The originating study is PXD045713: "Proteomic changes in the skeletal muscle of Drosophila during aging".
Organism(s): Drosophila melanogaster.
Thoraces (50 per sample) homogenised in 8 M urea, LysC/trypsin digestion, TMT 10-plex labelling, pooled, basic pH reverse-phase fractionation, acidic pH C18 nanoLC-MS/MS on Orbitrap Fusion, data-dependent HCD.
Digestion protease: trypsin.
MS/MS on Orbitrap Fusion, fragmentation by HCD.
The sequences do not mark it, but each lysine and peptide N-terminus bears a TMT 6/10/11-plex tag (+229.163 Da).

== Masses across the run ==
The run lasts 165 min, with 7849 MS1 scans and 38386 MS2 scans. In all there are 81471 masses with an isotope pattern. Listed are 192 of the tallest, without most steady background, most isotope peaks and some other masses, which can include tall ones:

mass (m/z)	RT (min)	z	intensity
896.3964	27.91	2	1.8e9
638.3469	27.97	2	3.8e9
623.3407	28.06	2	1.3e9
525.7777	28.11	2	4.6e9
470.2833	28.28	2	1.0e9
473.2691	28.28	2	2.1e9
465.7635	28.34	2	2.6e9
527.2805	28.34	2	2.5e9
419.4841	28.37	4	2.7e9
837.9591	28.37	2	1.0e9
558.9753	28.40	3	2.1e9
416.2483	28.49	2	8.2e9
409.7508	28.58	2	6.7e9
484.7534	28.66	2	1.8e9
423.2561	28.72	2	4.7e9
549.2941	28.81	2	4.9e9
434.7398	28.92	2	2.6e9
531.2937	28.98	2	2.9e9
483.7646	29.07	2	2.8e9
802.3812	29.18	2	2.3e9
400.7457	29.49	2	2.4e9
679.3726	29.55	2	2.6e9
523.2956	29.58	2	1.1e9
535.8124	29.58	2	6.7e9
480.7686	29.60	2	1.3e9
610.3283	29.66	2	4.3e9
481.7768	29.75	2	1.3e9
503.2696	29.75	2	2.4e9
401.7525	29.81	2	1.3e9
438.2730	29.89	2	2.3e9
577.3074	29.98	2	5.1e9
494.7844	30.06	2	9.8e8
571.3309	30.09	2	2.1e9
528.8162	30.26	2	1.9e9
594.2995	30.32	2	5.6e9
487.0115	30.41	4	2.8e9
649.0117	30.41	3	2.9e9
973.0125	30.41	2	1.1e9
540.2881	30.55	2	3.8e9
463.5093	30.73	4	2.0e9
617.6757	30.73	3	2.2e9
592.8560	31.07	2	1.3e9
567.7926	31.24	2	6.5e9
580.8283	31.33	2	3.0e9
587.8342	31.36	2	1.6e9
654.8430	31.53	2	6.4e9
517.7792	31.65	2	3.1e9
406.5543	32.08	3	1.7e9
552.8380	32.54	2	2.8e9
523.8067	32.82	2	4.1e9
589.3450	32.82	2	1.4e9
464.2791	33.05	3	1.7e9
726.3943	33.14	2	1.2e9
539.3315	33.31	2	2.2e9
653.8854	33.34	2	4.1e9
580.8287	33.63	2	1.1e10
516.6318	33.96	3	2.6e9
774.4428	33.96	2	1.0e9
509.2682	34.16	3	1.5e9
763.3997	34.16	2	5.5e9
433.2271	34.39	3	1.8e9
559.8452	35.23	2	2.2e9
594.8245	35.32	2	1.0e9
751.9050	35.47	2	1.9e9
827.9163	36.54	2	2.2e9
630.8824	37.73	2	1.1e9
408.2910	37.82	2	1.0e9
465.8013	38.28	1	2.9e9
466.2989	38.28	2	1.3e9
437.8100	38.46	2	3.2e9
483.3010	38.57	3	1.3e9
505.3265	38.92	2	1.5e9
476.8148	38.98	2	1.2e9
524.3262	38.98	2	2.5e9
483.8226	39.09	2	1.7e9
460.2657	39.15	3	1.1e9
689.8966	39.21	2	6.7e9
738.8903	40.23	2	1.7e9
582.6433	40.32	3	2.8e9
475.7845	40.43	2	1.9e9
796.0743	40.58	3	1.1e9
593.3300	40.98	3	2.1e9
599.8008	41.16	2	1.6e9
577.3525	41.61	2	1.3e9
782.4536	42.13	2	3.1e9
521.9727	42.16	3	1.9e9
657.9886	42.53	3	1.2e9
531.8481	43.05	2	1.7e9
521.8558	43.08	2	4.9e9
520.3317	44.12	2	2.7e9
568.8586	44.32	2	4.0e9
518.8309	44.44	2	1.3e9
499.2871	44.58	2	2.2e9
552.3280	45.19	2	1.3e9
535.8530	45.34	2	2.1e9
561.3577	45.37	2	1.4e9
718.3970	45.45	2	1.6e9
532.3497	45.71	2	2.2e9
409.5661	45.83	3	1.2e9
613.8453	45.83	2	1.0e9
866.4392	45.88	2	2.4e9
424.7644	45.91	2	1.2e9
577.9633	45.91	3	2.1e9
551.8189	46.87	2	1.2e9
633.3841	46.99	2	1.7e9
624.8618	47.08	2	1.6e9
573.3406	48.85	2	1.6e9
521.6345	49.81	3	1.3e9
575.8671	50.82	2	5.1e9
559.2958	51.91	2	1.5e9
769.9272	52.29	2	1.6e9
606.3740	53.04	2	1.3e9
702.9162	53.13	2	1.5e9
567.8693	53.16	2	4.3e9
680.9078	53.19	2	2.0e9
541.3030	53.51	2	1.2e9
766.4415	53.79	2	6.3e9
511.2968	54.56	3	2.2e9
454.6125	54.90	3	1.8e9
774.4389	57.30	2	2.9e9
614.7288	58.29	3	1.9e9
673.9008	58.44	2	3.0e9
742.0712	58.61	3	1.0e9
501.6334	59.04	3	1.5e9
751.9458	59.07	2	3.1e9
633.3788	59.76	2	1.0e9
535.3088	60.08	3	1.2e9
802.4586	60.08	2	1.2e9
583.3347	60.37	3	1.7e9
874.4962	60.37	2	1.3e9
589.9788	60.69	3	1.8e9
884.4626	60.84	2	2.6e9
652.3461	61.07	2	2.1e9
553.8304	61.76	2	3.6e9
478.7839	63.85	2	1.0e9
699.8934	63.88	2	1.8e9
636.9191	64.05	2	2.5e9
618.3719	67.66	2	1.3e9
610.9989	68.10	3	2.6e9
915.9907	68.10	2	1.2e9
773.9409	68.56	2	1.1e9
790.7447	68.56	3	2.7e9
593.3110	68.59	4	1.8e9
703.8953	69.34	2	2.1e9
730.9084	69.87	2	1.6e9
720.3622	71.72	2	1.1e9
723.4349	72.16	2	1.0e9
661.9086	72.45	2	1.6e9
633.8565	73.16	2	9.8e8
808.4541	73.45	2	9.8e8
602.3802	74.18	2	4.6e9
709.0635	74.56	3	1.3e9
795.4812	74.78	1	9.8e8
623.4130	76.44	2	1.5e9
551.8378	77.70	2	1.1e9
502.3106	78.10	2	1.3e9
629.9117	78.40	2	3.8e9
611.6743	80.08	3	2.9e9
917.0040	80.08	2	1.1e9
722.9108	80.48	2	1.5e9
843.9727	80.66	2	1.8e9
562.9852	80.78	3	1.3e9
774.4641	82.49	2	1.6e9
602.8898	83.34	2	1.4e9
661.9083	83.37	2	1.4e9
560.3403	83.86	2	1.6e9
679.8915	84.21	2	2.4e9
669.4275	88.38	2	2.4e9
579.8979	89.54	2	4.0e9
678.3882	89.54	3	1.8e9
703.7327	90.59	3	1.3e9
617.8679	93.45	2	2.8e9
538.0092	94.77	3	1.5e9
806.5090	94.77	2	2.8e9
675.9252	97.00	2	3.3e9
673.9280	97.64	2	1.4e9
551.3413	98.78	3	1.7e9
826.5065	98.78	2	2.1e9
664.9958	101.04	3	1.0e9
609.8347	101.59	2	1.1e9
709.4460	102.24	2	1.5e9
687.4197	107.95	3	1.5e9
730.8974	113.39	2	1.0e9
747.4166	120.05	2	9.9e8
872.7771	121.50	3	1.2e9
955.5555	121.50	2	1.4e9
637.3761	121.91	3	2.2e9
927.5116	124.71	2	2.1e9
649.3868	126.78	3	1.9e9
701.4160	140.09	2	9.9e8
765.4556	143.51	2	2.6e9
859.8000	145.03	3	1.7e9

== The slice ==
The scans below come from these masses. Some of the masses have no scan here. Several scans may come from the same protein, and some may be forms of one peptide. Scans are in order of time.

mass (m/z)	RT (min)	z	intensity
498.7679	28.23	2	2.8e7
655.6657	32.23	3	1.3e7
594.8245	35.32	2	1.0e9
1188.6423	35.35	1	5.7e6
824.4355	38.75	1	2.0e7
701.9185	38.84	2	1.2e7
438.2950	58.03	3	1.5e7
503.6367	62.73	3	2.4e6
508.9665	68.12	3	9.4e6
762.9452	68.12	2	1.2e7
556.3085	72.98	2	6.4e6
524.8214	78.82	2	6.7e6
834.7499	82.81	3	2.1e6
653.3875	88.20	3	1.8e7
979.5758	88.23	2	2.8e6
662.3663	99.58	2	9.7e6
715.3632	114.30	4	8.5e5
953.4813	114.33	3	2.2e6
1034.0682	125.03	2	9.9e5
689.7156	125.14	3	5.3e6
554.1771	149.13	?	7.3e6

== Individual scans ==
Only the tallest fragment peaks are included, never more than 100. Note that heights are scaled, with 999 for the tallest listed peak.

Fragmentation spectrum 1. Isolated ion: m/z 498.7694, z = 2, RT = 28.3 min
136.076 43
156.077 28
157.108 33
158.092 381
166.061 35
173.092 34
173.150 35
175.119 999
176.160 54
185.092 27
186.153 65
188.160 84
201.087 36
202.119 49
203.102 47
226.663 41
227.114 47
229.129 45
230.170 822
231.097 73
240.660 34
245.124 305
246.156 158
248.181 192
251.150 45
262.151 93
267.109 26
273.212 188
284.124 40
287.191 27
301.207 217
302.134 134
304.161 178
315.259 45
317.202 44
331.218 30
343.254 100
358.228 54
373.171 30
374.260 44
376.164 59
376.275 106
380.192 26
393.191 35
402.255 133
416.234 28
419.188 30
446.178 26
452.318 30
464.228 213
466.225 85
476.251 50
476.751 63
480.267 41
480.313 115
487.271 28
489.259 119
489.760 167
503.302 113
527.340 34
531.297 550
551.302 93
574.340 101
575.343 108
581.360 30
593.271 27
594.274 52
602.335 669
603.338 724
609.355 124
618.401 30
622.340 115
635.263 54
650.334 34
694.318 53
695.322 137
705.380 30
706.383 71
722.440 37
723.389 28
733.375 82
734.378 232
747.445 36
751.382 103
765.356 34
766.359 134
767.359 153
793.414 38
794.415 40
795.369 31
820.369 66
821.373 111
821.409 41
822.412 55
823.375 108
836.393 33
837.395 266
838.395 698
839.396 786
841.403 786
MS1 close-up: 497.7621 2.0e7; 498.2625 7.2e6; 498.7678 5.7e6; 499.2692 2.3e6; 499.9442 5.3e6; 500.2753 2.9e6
Putative peptide: SYAAEAR (confidence 0.95)
Source protein: LD47550p (Dmel\CG1671, Q7JQT9)
Ions assigned: {"immonium Y": 136.076, "y1-H2O": 157.108, "y1-NH3": 158.092, "y1": 175.119, "y2-NH3": 229.129, "intact tag": 230.170, "y2": 246.156, "b1": 317.202, "b2": 480.267, "p-H2O++": 489.760, "b3": 551.302, "b4": 622.340, "a5": 723.389, "b5-H2O": 733.375, "b5": 751.382, "b6": 822.412}
Further peaks fit a co-eluting peptide: ATEAMSR, 2+, precursor 497.76. Ions: y2 262.151, y3 393.191, b2 402.255, y4 464.228, b3 531.297, y5 593.271, b4 602.335, y6 694.318

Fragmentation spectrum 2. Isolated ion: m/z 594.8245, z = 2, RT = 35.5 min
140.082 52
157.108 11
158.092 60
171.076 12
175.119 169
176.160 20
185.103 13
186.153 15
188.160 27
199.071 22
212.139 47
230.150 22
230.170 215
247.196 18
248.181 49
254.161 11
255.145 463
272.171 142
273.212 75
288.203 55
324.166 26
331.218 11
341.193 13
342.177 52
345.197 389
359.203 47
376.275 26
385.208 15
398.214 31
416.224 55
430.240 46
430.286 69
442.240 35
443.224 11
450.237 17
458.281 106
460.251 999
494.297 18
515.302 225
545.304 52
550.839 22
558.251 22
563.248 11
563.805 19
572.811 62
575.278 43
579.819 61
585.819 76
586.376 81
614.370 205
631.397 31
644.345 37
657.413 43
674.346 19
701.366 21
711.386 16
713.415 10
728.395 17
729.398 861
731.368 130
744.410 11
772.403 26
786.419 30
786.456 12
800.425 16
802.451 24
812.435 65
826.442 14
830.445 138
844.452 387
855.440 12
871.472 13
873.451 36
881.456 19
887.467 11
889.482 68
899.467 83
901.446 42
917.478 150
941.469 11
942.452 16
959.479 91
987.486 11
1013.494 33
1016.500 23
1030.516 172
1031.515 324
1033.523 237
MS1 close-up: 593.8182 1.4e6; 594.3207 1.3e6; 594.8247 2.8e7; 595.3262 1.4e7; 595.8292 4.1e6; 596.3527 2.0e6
Putative peptide: DLGVDTSPR (confidence 0.99)
Source protein: Electron transfer flavoprotein subunit beta (Etfb, Q8MR58)
Ions assigned: {"y1-H2O": 157.108, "y1-NH3": 158.092, "y1": 175.119, "intact tag": 230.170, "y2-H2O": 254.161, "y2-NH3": 255.145, "y2": 272.171, "y3-H2O": 341.193, "y3-NH3": 342.177, "b1": 345.197, "y3": 359.203, "internal LGVD": 385.208, "a2": 430.286, "y4-H2O": 442.240, "y4-NH3": 443.224, "b2": 458.281, "y4": 460.251, "b3": 515.302, "y5-NH3": 558.251, "y5": 575.278, "p-H2O++": 585.819, "a4": 586.376, "b4": 614.370, "y6": 674.346, "b5-H2O": 711.386, "b5": 729.398, "y7": 731.368, "a6": 802.451, "b6-H2O": 812.435, "y8-H2O": 826.442, "b6": 830.445, "y8": 844.452, "a7": 889.482, "b7-H2O": 899.467, "b7": 917.478}

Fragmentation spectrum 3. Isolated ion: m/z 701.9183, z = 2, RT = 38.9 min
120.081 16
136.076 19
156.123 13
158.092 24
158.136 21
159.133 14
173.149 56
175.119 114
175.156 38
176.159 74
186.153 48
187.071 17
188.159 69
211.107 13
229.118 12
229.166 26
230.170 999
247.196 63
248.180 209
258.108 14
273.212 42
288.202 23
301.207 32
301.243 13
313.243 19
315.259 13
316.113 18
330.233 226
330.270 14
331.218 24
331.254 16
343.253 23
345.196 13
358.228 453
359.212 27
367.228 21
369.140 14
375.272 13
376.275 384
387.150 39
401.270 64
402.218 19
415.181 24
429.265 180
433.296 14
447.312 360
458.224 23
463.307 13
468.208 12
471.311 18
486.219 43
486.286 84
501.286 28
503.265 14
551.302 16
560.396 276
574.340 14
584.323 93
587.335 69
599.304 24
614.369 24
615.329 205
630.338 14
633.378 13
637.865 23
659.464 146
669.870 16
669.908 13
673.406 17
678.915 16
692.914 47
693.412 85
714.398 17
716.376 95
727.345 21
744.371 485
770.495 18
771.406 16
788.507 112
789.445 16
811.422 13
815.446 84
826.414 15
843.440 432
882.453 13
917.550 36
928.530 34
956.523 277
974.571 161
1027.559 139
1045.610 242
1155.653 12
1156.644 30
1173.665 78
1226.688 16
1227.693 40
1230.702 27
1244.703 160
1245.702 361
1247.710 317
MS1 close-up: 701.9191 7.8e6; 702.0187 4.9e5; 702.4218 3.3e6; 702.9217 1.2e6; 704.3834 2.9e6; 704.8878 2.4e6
Putative peptide: QAGEEVIAK (confidence 0.99)
Source protein: Retinoblastoma family protein (Rbf, Q24472)
Ions assigned: {"internal GE": 187.071, "internal EV-H2O": 211.107, "internal EV": 229.118, "intact tag": 230.170, "internal AGE": 258.108, "internal GEE": 316.113, "y4++": 330.233, "b1": 358.228, "y1": 376.275, "internal AGEE": 387.150, "a2": 401.270, "internal GEEV": 415.181, "b2": 429.265, "y2": 447.312, "b3": 486.286, "y3": 560.396, "a4": 587.335, "b4": 615.329, "y4": 659.464, "p-H2O++": 692.914, "a5": 716.376, "b5-NH3": 727.345, "b5": 744.371, "y5-H2O": 770.495, "y5": 788.507, "a6": 815.446, "b6-NH3": 826.414, "b6": 843.440, "y6": 917.550, "a7": 928.530, "b7": 956.523, "y7": 974.571, "b8": 1027.559, "y8": 1045.610}

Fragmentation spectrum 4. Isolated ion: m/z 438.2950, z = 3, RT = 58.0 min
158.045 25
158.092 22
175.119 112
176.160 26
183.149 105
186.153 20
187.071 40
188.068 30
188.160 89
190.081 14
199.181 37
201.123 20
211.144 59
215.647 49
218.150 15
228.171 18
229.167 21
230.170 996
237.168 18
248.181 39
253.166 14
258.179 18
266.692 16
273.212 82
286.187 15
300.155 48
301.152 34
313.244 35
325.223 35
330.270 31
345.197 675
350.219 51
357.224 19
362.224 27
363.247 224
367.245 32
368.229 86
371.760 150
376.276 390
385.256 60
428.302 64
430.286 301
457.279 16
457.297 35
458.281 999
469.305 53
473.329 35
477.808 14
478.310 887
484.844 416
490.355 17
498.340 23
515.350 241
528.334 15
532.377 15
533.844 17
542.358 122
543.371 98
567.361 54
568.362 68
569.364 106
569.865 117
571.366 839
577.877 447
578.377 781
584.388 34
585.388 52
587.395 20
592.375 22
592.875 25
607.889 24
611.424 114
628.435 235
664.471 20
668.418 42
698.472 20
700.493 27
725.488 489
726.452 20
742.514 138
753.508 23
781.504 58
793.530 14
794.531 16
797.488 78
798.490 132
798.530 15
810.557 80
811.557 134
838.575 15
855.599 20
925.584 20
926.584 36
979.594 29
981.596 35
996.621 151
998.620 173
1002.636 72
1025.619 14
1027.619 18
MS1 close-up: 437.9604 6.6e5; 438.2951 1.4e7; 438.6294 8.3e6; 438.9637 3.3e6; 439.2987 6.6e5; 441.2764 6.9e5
Putative peptide: LDLPIRK (confidence 0.70)
Ions assigned: {"intact tag": 230.170, "y2-NH3++": 258.179, "y2++": 266.692, "y4-NH3++": 363.247, "internal PIR": 367.245, "y4++": 371.760, "y1": 376.276, "y5++": 428.302, "a2": 430.286, "b2": 458.281, "b6++": 469.305, "y2-NH3": 515.350, "y2": 532.377, "a3": 543.371, "b3": 571.366, "y3-NH3": 628.435, "b4": 668.418, "y4-NH3": 725.488, "y4": 742.514, "a5": 753.508, "b5": 781.504, "y5-NH3": 838.575, "y5": 855.599}

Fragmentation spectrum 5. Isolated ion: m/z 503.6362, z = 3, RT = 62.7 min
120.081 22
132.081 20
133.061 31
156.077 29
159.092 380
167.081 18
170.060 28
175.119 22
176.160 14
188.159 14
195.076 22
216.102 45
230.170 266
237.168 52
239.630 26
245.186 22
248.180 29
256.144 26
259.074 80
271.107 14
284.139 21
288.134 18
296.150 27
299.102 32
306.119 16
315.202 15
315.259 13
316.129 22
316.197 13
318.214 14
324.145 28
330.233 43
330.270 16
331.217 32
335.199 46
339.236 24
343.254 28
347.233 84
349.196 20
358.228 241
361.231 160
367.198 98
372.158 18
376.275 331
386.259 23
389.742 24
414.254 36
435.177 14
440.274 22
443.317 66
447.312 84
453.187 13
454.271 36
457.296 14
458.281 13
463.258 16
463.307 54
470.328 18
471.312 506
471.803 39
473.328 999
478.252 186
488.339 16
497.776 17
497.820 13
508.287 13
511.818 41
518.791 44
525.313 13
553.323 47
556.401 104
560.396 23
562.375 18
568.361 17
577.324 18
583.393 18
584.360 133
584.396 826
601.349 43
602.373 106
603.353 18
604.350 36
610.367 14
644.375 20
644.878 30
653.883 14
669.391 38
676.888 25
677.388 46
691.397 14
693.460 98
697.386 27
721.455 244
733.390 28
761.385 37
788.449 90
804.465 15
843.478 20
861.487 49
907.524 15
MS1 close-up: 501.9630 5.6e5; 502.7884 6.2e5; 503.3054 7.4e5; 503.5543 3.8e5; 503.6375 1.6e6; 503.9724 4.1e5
Putative peptide: QLLHWEPK (confidence 0.99)
Source protein: UDP-glucuronic acid decarboxylase 1 (Uxs, Q9VSE8)
Ions assigned: {"immonium W": 159.092, "intact tag": 230.170, "y2++": 237.168, "internal WE-CO": 288.134, "internal HW-CO": 296.150, "internal WE": 316.129, "internal HW": 324.145, "a1": 330.233, "b1": 358.228, "b4++": 361.231, "y1": 376.275, "internal HWE-H2O": 435.177, "a2": 443.317, "internal HWE": 453.187, "b5++": 454.271, "y5++": 463.258, "b2": 471.312, "y2": 473.328, "b6++": 518.791, "a3": 556.401, "y3-H2O": 584.360, "b3": 584.396, "y3": 602.373, "a4": 693.460, "b4": 721.455, "y4": 788.449}

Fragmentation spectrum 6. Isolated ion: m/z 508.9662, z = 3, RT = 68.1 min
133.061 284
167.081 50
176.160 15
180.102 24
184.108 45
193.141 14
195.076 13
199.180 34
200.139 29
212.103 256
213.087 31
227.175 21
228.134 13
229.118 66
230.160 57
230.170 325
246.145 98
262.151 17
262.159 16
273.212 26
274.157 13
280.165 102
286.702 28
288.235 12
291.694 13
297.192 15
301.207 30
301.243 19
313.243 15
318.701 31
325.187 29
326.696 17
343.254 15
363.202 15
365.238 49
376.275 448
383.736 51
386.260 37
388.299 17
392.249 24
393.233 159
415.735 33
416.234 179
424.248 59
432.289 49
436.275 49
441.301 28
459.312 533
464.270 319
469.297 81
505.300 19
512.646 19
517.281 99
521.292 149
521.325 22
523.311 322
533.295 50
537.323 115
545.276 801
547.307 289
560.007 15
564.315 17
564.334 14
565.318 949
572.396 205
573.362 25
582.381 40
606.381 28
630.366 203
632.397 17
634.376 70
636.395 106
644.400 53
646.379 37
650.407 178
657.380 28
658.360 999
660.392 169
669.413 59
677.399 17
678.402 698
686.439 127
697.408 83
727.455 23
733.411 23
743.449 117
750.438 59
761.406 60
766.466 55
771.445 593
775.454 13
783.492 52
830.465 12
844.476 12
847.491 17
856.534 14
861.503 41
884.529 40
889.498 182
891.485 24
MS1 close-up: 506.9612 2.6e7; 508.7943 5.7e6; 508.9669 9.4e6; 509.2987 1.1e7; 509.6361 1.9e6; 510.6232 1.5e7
Putative peptide: YATLPNIM[+15.9949]K (confidence 0.99)
Source protein: Electron transfer flavoprotein subunit beta (Etfb, Q8MR58)
Ions assigned: {"y2-CH4SO++": 230.160, "intact tag": 230.170, "y2++": 262.159, "y3-CH4SO++": 286.702, "y3++": 318.701, "internal LPN": 325.187, "a1": 365.238, "y1": 376.275, "y5-CH4SO++": 392.249, "b1": 393.233, "y5-NH3++": 415.735, "y5++": 424.248, "a2": 436.275, "y2-CH4SO": 459.312, "b2": 464.270, "y2-H2O": 505.300, "y2": 523.311, "a3": 537.323, "b3-H2O": 547.307, "b3": 565.318, "y3-CH4SO": 572.396, "y3": 636.395, "a4": 650.407, "b4-H2O": 660.392, "b4": 678.402, "y4-CH4SO": 686.439, "y4-NH3": 733.411, "y4": 750.438, "b5": 775.454, "y5-CH4SO": 783.492, "y5-NH3": 830.465, "y5": 847.491, "a6": 861.503, "b6": 889.498}

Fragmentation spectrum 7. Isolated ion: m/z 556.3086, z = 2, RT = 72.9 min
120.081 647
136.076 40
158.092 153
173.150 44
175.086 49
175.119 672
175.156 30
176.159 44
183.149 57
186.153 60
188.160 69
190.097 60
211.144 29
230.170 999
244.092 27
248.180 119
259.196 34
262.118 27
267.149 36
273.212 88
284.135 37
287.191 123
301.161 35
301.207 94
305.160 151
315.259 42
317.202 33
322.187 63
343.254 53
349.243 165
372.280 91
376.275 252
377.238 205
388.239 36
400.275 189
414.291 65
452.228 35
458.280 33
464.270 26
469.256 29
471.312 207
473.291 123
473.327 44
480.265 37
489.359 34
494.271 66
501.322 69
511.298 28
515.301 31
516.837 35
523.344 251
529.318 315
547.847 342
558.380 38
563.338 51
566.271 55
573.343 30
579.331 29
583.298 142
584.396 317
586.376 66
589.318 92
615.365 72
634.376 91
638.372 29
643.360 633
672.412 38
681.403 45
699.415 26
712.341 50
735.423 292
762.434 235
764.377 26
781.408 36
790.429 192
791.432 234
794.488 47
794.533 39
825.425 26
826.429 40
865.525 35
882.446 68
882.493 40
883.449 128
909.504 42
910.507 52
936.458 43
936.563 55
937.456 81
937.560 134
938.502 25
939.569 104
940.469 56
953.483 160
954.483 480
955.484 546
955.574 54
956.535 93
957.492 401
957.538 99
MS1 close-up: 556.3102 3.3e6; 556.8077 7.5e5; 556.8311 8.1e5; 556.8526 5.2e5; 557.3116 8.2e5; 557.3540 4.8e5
Putative peptide: GIENFFR (confidence 0.99)
Source protein: GH15894p (cg2736, Q9W0X1)
Ions assigned: {"immonium F": 120.081, "y1-NH3": 158.092, "y1": 175.119, "intact tag": 230.170, "a1": 259.196, "b1": 287.191, "y2-NH3": 305.160, "y2": 322.187, "a2": 372.280, "b2": 400.275, "y3-NH3": 452.228, "y3": 469.256, "a3": 501.322, "b3": 529.318, "y4-NH3": 566.271, "y4": 583.298, "a4": 615.365, "b4": 643.360, "y5": 712.341, "a5": 762.434, "b5": 790.429, "y6": 825.425}

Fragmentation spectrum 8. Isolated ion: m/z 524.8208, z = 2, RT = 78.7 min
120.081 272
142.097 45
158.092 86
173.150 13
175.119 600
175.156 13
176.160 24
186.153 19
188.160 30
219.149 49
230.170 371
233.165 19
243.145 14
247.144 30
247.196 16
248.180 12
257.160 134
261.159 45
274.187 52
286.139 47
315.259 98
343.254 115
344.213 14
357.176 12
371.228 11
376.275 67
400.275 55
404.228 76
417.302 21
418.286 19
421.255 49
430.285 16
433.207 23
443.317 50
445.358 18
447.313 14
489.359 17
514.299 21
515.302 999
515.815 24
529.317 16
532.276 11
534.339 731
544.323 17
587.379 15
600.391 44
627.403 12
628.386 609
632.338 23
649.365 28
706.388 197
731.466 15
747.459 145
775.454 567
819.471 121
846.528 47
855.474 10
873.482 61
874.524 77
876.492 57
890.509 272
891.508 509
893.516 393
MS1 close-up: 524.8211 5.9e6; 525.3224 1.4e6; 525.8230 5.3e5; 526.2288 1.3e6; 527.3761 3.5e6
Putative peptide: LGDIFVR (confidence 0.99)
Source protein: Exocyst complex component 2 (Sec5, Q9VQQ9)
Ions assigned: {"immonium F": 120.081, "y1-NH3": 158.092, "y1": 175.119, "internal FV-CO": 219.149, "intact tag": 230.170, "internal IF-CO": 233.165, "internal FV": 247.144, "y2-NH3": 257.160, "internal IF": 261.159, "y2": 274.187, "internal GDI": 286.139, "a1": 315.259, "b1": 343.254, "b2": 400.275, "y3-NH3": 404.228, "y3": 421.255, "internal GDIF": 433.207, "b3": 515.302, "p-H2O++": 515.815, "y4": 534.339, "a4": 600.391, "b4": 628.386, "y5-NH3": 632.338, "y5": 649.365, "y6": 706.388, "a5": 747.459, "b5": 775.454, "a6": 846.528, "b6": 874.524}

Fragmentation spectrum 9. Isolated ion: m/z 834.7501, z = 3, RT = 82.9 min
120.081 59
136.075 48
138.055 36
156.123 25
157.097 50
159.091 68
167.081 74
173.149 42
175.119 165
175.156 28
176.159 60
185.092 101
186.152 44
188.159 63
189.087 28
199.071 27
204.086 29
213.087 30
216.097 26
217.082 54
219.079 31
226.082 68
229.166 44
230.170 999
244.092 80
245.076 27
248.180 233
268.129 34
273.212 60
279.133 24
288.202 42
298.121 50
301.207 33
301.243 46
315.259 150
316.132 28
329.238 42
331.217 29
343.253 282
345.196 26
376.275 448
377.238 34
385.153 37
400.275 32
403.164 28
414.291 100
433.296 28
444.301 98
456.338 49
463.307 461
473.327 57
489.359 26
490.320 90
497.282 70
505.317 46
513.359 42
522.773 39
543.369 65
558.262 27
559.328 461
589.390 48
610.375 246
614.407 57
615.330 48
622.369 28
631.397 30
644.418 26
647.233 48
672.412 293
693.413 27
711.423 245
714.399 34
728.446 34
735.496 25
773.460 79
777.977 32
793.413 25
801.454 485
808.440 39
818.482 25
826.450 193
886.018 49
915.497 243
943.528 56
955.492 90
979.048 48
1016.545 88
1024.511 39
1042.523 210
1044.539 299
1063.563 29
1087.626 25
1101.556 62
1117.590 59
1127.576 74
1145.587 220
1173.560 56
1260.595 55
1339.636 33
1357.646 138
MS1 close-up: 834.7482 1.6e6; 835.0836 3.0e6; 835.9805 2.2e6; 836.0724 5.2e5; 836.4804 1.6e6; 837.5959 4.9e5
Putative peptide: ITDLENETPSMSEDTFSK (confidence 0.99)
Source protein: Protein bunched, class 2/F/G isoform (bun, Q24523)
Ions assigned: {"immonium F": 120.081, "internal PS-CO": 157.097, "internal PS-H2O": 167.081, "internal PS": 185.092, "internal TD-CO": 189.087, "internal TD-H2O": 199.071, "internal EN-CO": 216.097, "internal TD": 217.082, "internal SM": 219.079, "internal EN-H2O": 226.082, "intact tag": 230.170, "internal EN": 244.092, "internal ED": 245.076, "internal PSM-H2O": 298.121, "a1": 315.259, "internal PSM": 316.132, "b1": 343.253, "y1": 376.275, "internal PSMS": 403.164, "b2": 444.301, "y2": 463.307, "b3": 559.328, "y3": 610.375, "a4": 644.418, "internal PSMSED": 647.233, "b4": 672.412, "y4-H2O": 693.413, "y4": 711.423, "a5": 773.460, "b5": 801.454, "y5-H2O": 808.440, "y5": 826.450, "b6": 915.497, "y6": 955.492, "a7": 1016.545, "y7-H2O": 1024.511, "y7": 1042.523, "b7": 1044.539, "a8": 1117.590, "b8-H2O": 1127.576, "b8": 1145.587, "y8": 1173.560, "y9": 1260.595, "y10-H2O": 1339.636, "y10": 1357.646}

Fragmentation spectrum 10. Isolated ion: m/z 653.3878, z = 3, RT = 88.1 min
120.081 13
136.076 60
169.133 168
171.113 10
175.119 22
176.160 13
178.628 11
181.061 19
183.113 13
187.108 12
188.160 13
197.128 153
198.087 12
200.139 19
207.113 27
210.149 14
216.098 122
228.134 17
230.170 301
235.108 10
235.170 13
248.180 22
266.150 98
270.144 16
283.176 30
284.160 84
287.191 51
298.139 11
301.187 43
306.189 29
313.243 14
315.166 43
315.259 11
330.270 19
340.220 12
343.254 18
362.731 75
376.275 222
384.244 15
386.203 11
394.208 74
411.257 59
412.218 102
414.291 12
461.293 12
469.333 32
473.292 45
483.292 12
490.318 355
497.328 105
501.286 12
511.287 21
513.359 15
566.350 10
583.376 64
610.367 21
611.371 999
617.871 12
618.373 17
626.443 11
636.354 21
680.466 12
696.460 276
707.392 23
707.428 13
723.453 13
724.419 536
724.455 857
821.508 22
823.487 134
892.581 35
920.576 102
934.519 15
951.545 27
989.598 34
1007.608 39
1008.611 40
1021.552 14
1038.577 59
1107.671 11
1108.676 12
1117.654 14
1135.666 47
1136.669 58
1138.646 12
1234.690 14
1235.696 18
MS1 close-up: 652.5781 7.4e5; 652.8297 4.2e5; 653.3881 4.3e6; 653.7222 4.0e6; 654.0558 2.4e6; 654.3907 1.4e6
Putative peptide: GPLNIPVSQVAYNK (confidence 0.99)
Source protein: EG:BACR7A4.9 protein (EG:BACR7A4.9, Q9NF72)
Ions assigned: {"immonium Y": 136.076, "internal PV-CO": 169.133, "internal VA": 171.113, "internal VS": 187.108, "internal PV": 197.128, "internal SQ-H2O": 198.087, "internal LN-CO": 200.139, "internal AY-CO": 207.113, "internal SQ": 216.098, "internal LN": 228.134, "intact tag": 230.170, "internal AY": 235.108, "internal PVS-H2O": 266.150, "internal PVS": 284.160, "b1": 287.191, "internal VSQ": 315.166, "y1": 376.275, "b2": 384.244, "internal SQVA": 386.203, "internal PVSQ": 412.218, "a3": 469.333, "y2-NH3": 473.292, "y2": 490.318, "b3": 497.328, "internal PVSQV": 511.287, "a4": 583.376, "b4": 611.371, "y3-NH3": 636.354, "a5": 696.460, "y4-NH3": 707.392, "b5-NH3": 707.428, "y4": 724.419, "b5": 724.455, "b6": 821.508, "y5": 823.487, "a7": 892.581, "b7": 920.576, "y6-NH3": 934.519, "y6": 951.545, "b8-H2O": 989.598, "b8": 1007.608, "b8 isotope": 1008.611, "y7-NH3": 1021.552, "y7": 1038.577, "a9": 1107.671, "a9 isotope": 1108.676, "b9-H2O": 1117.654, "b9": 1135.666, "b9 isotope": 1136.669, "y9": 1234.690, "y9 isotope": 1235.696}

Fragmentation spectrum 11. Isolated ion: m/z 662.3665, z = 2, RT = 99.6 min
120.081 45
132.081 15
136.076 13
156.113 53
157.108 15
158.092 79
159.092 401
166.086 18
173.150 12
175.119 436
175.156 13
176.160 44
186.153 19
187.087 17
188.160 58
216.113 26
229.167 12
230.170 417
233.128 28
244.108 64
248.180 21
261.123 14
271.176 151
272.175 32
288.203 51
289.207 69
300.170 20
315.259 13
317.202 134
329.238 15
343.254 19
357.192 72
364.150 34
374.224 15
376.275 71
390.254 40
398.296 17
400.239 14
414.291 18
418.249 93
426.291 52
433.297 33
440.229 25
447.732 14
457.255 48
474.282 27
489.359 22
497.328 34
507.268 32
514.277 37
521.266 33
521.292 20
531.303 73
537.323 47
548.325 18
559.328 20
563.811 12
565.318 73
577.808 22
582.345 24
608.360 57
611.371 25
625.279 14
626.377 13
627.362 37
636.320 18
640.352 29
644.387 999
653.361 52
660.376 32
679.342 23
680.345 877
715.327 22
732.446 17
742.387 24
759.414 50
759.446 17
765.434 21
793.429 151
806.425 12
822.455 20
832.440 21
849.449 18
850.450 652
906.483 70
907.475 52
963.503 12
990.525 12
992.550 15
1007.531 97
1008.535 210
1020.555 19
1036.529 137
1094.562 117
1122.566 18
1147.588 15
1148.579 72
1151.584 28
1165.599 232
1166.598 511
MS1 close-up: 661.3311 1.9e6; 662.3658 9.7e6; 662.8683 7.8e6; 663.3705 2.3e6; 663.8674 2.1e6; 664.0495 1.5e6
Putative peptide: STFDLGWLR (confidence 0.99)
Source protein: EG:BACR7A4.9 protein (EG:BACR7A4.9, Q9NF72)
Ions assigned: {"immonium F": 120.081, "y1-H2O": 157.108, "y1-NH3": 158.092, "immonium W": 159.092, "y1": 175.119, "internal GW-CO": 216.113, "intact tag": 230.170, "internal GW": 244.108, "y2-NH3": 271.176, "internal WL-CO": 272.175, "y2": 288.203, "a1": 289.207, "internal WL": 300.170, "b1": 317.202, "internal LGW": 357.192, "internal TFD": 364.150, "a2": 390.254, "b2-H2O": 400.239, "b2": 418.249, "y3-NH3": 457.255, "y3": 474.282, "y4-NH3": 514.277, "y4": 531.303, "a3": 537.323, "b3": 565.318, "y5-NH3": 627.362, "y5": 644.387, "p-H2O++": 653.361, "b4": 680.345, "y6-NH3": 742.387, "y6": 759.414, "a5": 765.434, "b5": 793.429, "a6": 822.455, "b6-H2O": 832.440, "b6": 850.450, "y7": 906.483, "y8": 1007.531, "a7": 1008.535, "b7": 1036.529}

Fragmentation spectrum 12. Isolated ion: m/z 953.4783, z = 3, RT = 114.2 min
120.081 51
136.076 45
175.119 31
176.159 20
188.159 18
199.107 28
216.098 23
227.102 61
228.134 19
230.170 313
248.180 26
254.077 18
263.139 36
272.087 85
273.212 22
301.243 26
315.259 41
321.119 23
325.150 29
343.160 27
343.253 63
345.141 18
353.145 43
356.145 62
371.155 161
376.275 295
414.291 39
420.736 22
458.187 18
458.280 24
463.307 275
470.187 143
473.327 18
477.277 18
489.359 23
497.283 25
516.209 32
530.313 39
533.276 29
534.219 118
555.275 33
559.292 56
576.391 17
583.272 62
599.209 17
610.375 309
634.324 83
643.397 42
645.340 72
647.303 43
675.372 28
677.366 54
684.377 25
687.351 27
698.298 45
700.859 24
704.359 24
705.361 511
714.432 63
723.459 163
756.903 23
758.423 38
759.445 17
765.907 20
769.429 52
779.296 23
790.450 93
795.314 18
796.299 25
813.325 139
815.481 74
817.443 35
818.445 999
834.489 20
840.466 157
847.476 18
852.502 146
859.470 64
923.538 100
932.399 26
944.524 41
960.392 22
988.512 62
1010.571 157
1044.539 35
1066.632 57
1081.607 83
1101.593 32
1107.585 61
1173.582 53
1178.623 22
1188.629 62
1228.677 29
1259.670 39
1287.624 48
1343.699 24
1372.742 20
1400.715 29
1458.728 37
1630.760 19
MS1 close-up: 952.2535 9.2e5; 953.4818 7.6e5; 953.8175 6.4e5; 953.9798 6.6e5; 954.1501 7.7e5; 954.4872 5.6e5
Putative peptide: SSETAIPEENIDDFASAELFSK (confidence 0.99)
Source protein: Insulin receptor substrate 1 (chico, Q9XTN2)
Ions assigned: {"immonium F": 120.081, "internal PE-CO": 199.107, "internal PE": 227.102, "internal NI": 228.134, "intact tag": 230.170, "internal NID": 343.160, "internal PEE": 356.145, "y1": 376.275, "internal NIDD": 458.187, "y2": 463.307, "internal PEEN": 470.187, "b3": 533.276, "internal PEENI": 583.272, "y3": 610.375, "b4": 634.324, "a5": 677.366, "b5-H2O": 687.351, "internal PEENID": 698.298, "b5": 705.361, "y4": 723.459, "a6": 790.450, "b6": 818.445, "y5-H2O": 834.489, "y5": 852.502, "y6": 923.538, "y7": 1010.571, "b8": 1044.539, "y8": 1081.607, "b9": 1173.582, "y9": 1228.677, "b10": 1287.624, "y10": 1343.699, "b11": 1400.715, "y11": 1458.728, "b13": 1630.760}

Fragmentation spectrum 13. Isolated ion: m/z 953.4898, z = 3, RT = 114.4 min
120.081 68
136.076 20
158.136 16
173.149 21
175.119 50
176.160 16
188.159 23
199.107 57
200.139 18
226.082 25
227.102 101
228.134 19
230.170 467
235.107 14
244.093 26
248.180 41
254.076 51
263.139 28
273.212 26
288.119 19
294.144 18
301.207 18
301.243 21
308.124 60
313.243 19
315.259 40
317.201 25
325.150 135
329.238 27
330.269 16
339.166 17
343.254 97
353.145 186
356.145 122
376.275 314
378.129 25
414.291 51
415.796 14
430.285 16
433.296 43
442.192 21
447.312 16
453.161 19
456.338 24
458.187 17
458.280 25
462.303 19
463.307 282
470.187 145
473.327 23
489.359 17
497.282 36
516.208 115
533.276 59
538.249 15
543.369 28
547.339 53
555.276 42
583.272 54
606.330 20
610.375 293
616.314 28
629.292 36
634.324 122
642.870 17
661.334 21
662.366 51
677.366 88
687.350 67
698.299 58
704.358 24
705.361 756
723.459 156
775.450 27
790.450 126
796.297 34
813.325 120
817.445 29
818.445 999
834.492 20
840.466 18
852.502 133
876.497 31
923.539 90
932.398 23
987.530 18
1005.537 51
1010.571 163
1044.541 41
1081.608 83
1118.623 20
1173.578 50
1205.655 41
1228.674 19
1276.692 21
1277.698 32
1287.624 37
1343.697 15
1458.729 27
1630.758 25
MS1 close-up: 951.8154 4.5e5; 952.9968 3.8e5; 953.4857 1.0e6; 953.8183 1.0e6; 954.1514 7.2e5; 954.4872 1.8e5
The same precursor as scan 12 and at about the same time. Shared peaks include that scan's y4, y5, y6, y7, y8, y9, y10 and y11.
Putative peptide: SSETAIPEENIDDFASAELFSK (confidence 0.90)
Source protein: Insulin receptor substrate 1 (chico, Q9XTN2)
Ions assigned: {"immonium F": 120.081, "internal PE-CO": 199.107, "internal NI-CO": 200.139, "internal EN-H2O": 226.082, "internal PE": 227.102, "internal NI": 228.134, "intact tag": 230.170, "internal FS": 235.107, "internal EN": 244.093, "internal SAE": 288.119, "b1": 317.201, "internal PEE": 356.145, "y1": 376.275, "internal DDF": 378.129, "internal NIDD": 458.187, "y2": 463.307, "internal PEEN": 470.187, "b3": 533.276, "internal PEENI": 583.272, "y9-NH3++": 606.330, "y3": 610.375, "b4-H2O": 616.314, "b4": 634.324, "a5": 677.366, "b5-H2O": 687.350, "internal PEENID": 698.299, "b5": 705.361, "y4": 723.459, "a6": 790.450, "b6": 818.445, "y5-H2O": 834.492, "y5": 852.502, "y6": 923.539, "y7": 1010.571, "b8": 1044.541, "y8": 1081.608, "b9": 1173.578, "y9": 1228.674, "b10": 1287.624, "y10": 1343.697, "y11": 1458.729, "b13": 1630.758}

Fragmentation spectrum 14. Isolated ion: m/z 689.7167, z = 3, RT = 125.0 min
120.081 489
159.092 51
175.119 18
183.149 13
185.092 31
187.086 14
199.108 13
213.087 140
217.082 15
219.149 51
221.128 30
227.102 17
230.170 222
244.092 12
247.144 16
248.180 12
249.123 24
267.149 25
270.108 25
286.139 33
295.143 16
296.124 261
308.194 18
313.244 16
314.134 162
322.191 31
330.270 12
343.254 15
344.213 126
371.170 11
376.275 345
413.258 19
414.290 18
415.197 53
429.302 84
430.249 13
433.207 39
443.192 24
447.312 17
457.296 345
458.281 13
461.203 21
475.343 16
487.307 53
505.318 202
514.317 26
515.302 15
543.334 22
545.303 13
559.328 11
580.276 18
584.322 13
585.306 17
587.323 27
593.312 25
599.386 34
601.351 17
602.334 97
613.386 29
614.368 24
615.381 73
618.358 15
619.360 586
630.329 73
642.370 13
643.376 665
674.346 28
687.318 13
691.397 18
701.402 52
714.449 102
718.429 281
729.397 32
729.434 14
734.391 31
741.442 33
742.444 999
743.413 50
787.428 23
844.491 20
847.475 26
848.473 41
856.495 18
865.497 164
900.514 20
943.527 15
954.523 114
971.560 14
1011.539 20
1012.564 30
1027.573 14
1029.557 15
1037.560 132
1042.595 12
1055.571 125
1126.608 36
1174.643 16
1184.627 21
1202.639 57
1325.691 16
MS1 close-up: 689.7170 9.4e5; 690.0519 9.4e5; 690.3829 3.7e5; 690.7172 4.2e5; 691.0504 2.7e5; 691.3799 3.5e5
Putative peptide: NIWVPDTFFVNEK (confidence 0.99)
Source protein: Gamma-aminobutyric acid receptor subunit beta (Rdl, P25123)
Ions assigned: {"immonium F": 120.081, "immonium W": 159.092, "internal PD-CO": 185.092, "internal PD": 213.087, "internal DT": 217.082, "internal FV-CO": 219.149, "internal TF-CO": 221.128, "intact tag": 230.170, "internal NE": 244.092, "internal FV": 247.144, "internal TF": 249.123, "internal FF-CO": 267.149, "internal FF": 295.143, "internal PDT-H2O": 296.124, "internal PDT": 314.134, "b1": 344.213, "y1": 376.275, "a2": 429.302, "b2": 457.296, "internal PDTF": 461.203, "y2-H2O": 487.307, "y2": 505.318, "y3-H2O": 601.351, "y3-NH3": 602.334, "a3": 615.381, "y3": 619.360, "b3": 643.376, "y4-NH3": 701.402, "a4": 714.449, "y4": 718.429, "b4": 742.444, "y5-NH3": 848.473, "y5": 865.497, "b6": 954.523, "y6": 1012.564, "a7": 1027.573, "b7-H2O": 1037.560, "b7": 1055.571, "a8": 1174.643, "b8-H2O": 1184.627, "b8": 1202.639, "y9": 1325.691}

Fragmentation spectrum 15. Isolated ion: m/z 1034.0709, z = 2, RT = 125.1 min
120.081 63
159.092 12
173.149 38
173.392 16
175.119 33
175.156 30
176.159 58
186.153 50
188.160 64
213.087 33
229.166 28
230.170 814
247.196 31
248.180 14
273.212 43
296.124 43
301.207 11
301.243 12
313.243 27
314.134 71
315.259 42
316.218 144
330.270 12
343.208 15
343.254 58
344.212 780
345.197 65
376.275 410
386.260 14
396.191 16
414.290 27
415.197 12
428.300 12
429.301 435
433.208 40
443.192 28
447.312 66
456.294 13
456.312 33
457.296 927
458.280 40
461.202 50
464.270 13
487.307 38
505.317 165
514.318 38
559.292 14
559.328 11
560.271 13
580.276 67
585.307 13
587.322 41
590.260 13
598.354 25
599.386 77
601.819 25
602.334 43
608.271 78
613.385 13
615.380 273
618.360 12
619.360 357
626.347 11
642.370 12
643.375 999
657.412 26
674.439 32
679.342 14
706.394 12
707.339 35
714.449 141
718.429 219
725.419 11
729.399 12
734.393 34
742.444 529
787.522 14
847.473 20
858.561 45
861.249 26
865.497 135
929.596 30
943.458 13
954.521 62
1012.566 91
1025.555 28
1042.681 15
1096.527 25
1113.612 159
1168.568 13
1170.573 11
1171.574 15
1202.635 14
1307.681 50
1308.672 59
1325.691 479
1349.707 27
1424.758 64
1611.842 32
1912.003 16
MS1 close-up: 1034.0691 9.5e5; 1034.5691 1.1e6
Same neutral mass as scan 14, at another charge and at about the same time. Shared peaks include that scan's b8, y1, y2, y3, y4, y5, y6 and y9.
Putative peptide: NIWVPDTFFVNEK (confidence 0.99)
Source protein: Gamma-aminobutyric acid receptor subunit beta (Rdl, P25123)
Ions assigned: {"immonium F": 120.081, "immonium W": 159.092, "internal PD": 213.087, "intact tag": 230.170, "internal PDT-H2O": 296.124, "internal PDT": 314.134, "a1": 316.218, "b1": 344.212, "y1": 376.275, "internal TFF": 396.191, "a2": 429.301, "b2": 457.296, "internal PDTF": 461.202, "y2-H2O": 487.307, "y2": 505.317, "y3-NH3": 602.334, "internal PDTFF": 608.271, "a3": 615.380, "y3": 619.360, "b3-NH3": 626.347, "b3": 643.375, "internal PDTFFV": 707.339, "a4": 714.449, "y4": 718.429, "b4-NH3": 725.419, "b4": 742.444, "y5": 865.497, "b6": 954.521, "y6": 1012.566, "p-NH3++": 1025.555, "y7": 1113.612, "b8": 1202.635, "y9-H2O": 1307.681, "y9-NH3": 1308.672, "y9": 1325.691, "b9": 1349.707, "y10": 1424.758}

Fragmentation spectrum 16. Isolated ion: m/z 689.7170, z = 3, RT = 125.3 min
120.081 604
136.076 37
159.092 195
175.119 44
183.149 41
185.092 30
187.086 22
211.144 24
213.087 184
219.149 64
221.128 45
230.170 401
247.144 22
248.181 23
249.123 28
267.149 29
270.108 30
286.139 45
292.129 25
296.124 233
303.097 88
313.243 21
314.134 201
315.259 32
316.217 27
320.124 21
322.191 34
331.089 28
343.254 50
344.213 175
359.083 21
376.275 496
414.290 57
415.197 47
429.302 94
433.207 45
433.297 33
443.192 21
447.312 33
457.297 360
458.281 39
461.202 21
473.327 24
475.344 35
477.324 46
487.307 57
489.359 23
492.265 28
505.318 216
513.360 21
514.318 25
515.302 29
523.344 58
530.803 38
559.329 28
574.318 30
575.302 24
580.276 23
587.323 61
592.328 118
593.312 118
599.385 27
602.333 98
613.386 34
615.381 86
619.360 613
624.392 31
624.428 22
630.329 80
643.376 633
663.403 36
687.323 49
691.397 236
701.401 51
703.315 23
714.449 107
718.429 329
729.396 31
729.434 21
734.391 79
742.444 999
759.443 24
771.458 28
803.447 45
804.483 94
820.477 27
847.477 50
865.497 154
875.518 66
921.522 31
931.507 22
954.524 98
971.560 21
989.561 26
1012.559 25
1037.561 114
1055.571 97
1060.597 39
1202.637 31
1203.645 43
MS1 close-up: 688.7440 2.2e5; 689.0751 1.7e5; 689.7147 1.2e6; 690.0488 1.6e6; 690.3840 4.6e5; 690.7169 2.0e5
The same precursor as scan 14 and at about the same time. The peaks in common include scan 14's b7, b8, y1, y2, y3, y4, y5 and y6.
Putative peptide: NIWVPDTFFVNEK (confidence 0.99)
Source protein: Gamma-aminobutyric acid receptor subunit beta (Rdl, P25123)
Ions assigned: {"immonium F": 120.081, "immonium W": 159.092, "internal PD-CO": 185.092, "internal PD": 213.087, "internal FV-CO": 219.149, "internal TF-CO": 221.128, "intact tag": 230.170, "internal FV": 247.144, "internal TF": 249.123, "internal PDT-H2O": 296.124, "internal PDT": 314.134, "a1": 316.217, "b1": 344.213, "y1": 376.275, "a2": 429.302, "b2": 457.297, "internal PDTF": 461.202, "y2-H2O": 487.307, "y2": 505.318, "y3-NH3": 602.333, "a3": 615.381, "y3": 619.360, "b3": 643.376, "y4-NH3": 701.401, "a4": 714.449, "y4": 718.429, "b4": 742.444, "y5": 865.497, "b6": 954.524, "y6": 1012.559, "b7-H2O": 1037.561, "b7": 1055.571, "b8": 1202.637, "b8 isotope": 1203.645}

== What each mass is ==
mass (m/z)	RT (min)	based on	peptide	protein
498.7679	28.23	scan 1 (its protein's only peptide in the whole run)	SYAAEAR	LD47550p (Q7JQT9) (rests on one peptide)
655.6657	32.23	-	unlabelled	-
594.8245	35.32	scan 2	DLGVDTSPR	Etfb
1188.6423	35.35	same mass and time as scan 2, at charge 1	DLGVDTSPR	Etfb
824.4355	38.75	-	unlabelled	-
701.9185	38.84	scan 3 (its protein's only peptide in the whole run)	QAGEEVIAK	Rbf (rests on one peptide)
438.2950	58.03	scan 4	LDLPIRK (uncertain)	-
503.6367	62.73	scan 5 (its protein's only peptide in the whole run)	QLLHWEPK	Uxs (rests on one peptide)
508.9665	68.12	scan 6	YATLPNIM[+15.9949]K	Etfb
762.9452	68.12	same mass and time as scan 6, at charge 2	YATLPNIM[+15.9949]K	Etfb
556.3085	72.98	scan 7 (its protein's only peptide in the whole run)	GIENFFR	GH15894p (Q9W0X1) (rests on one peptide)
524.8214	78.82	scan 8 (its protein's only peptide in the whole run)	LGDIFVR	Sec5 (rests on one peptide)
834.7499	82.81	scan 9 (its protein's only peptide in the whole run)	ITDLENETPSMSEDTFSK	bun (rests on one peptide)
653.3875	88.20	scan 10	GPLNIPVSQVAYNK	EG:BACR7A4.9
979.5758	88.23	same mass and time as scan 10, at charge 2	GPLNIPVSQVAYNK	EG:BACR7A4.9
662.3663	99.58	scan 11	STFDLGWLR	EG:BACR7A4.9
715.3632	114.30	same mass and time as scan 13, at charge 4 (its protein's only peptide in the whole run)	SSETAIPEENIDDFASAELFSK	chico (rests on one peptide)
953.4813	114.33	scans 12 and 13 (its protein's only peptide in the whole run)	SSETAIPEENIDDFASAELFSK	chico (rests on one peptide)
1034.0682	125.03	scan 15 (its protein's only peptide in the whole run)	NIWVPDTFFVNEK	Rdl (rests on one peptide)
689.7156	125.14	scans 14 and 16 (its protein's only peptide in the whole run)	NIWVPDTFFVNEK	Rdl (rests on one peptide)
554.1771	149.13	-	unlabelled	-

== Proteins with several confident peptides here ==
- Scans 2 and 6: 2 peptides of Electron transfer flavoprotein subunit beta (Etfb, Q8MR58). These scans cover residues 191-199 and 212-220 of its 254 residues.
- Scans 10 and 11: 2 peptides of EG:BACR7A4.9 protein (EG:BACR7A4.9, Q9NF72). These scans cover residues 169-182 and 197-205 of its 504 residues.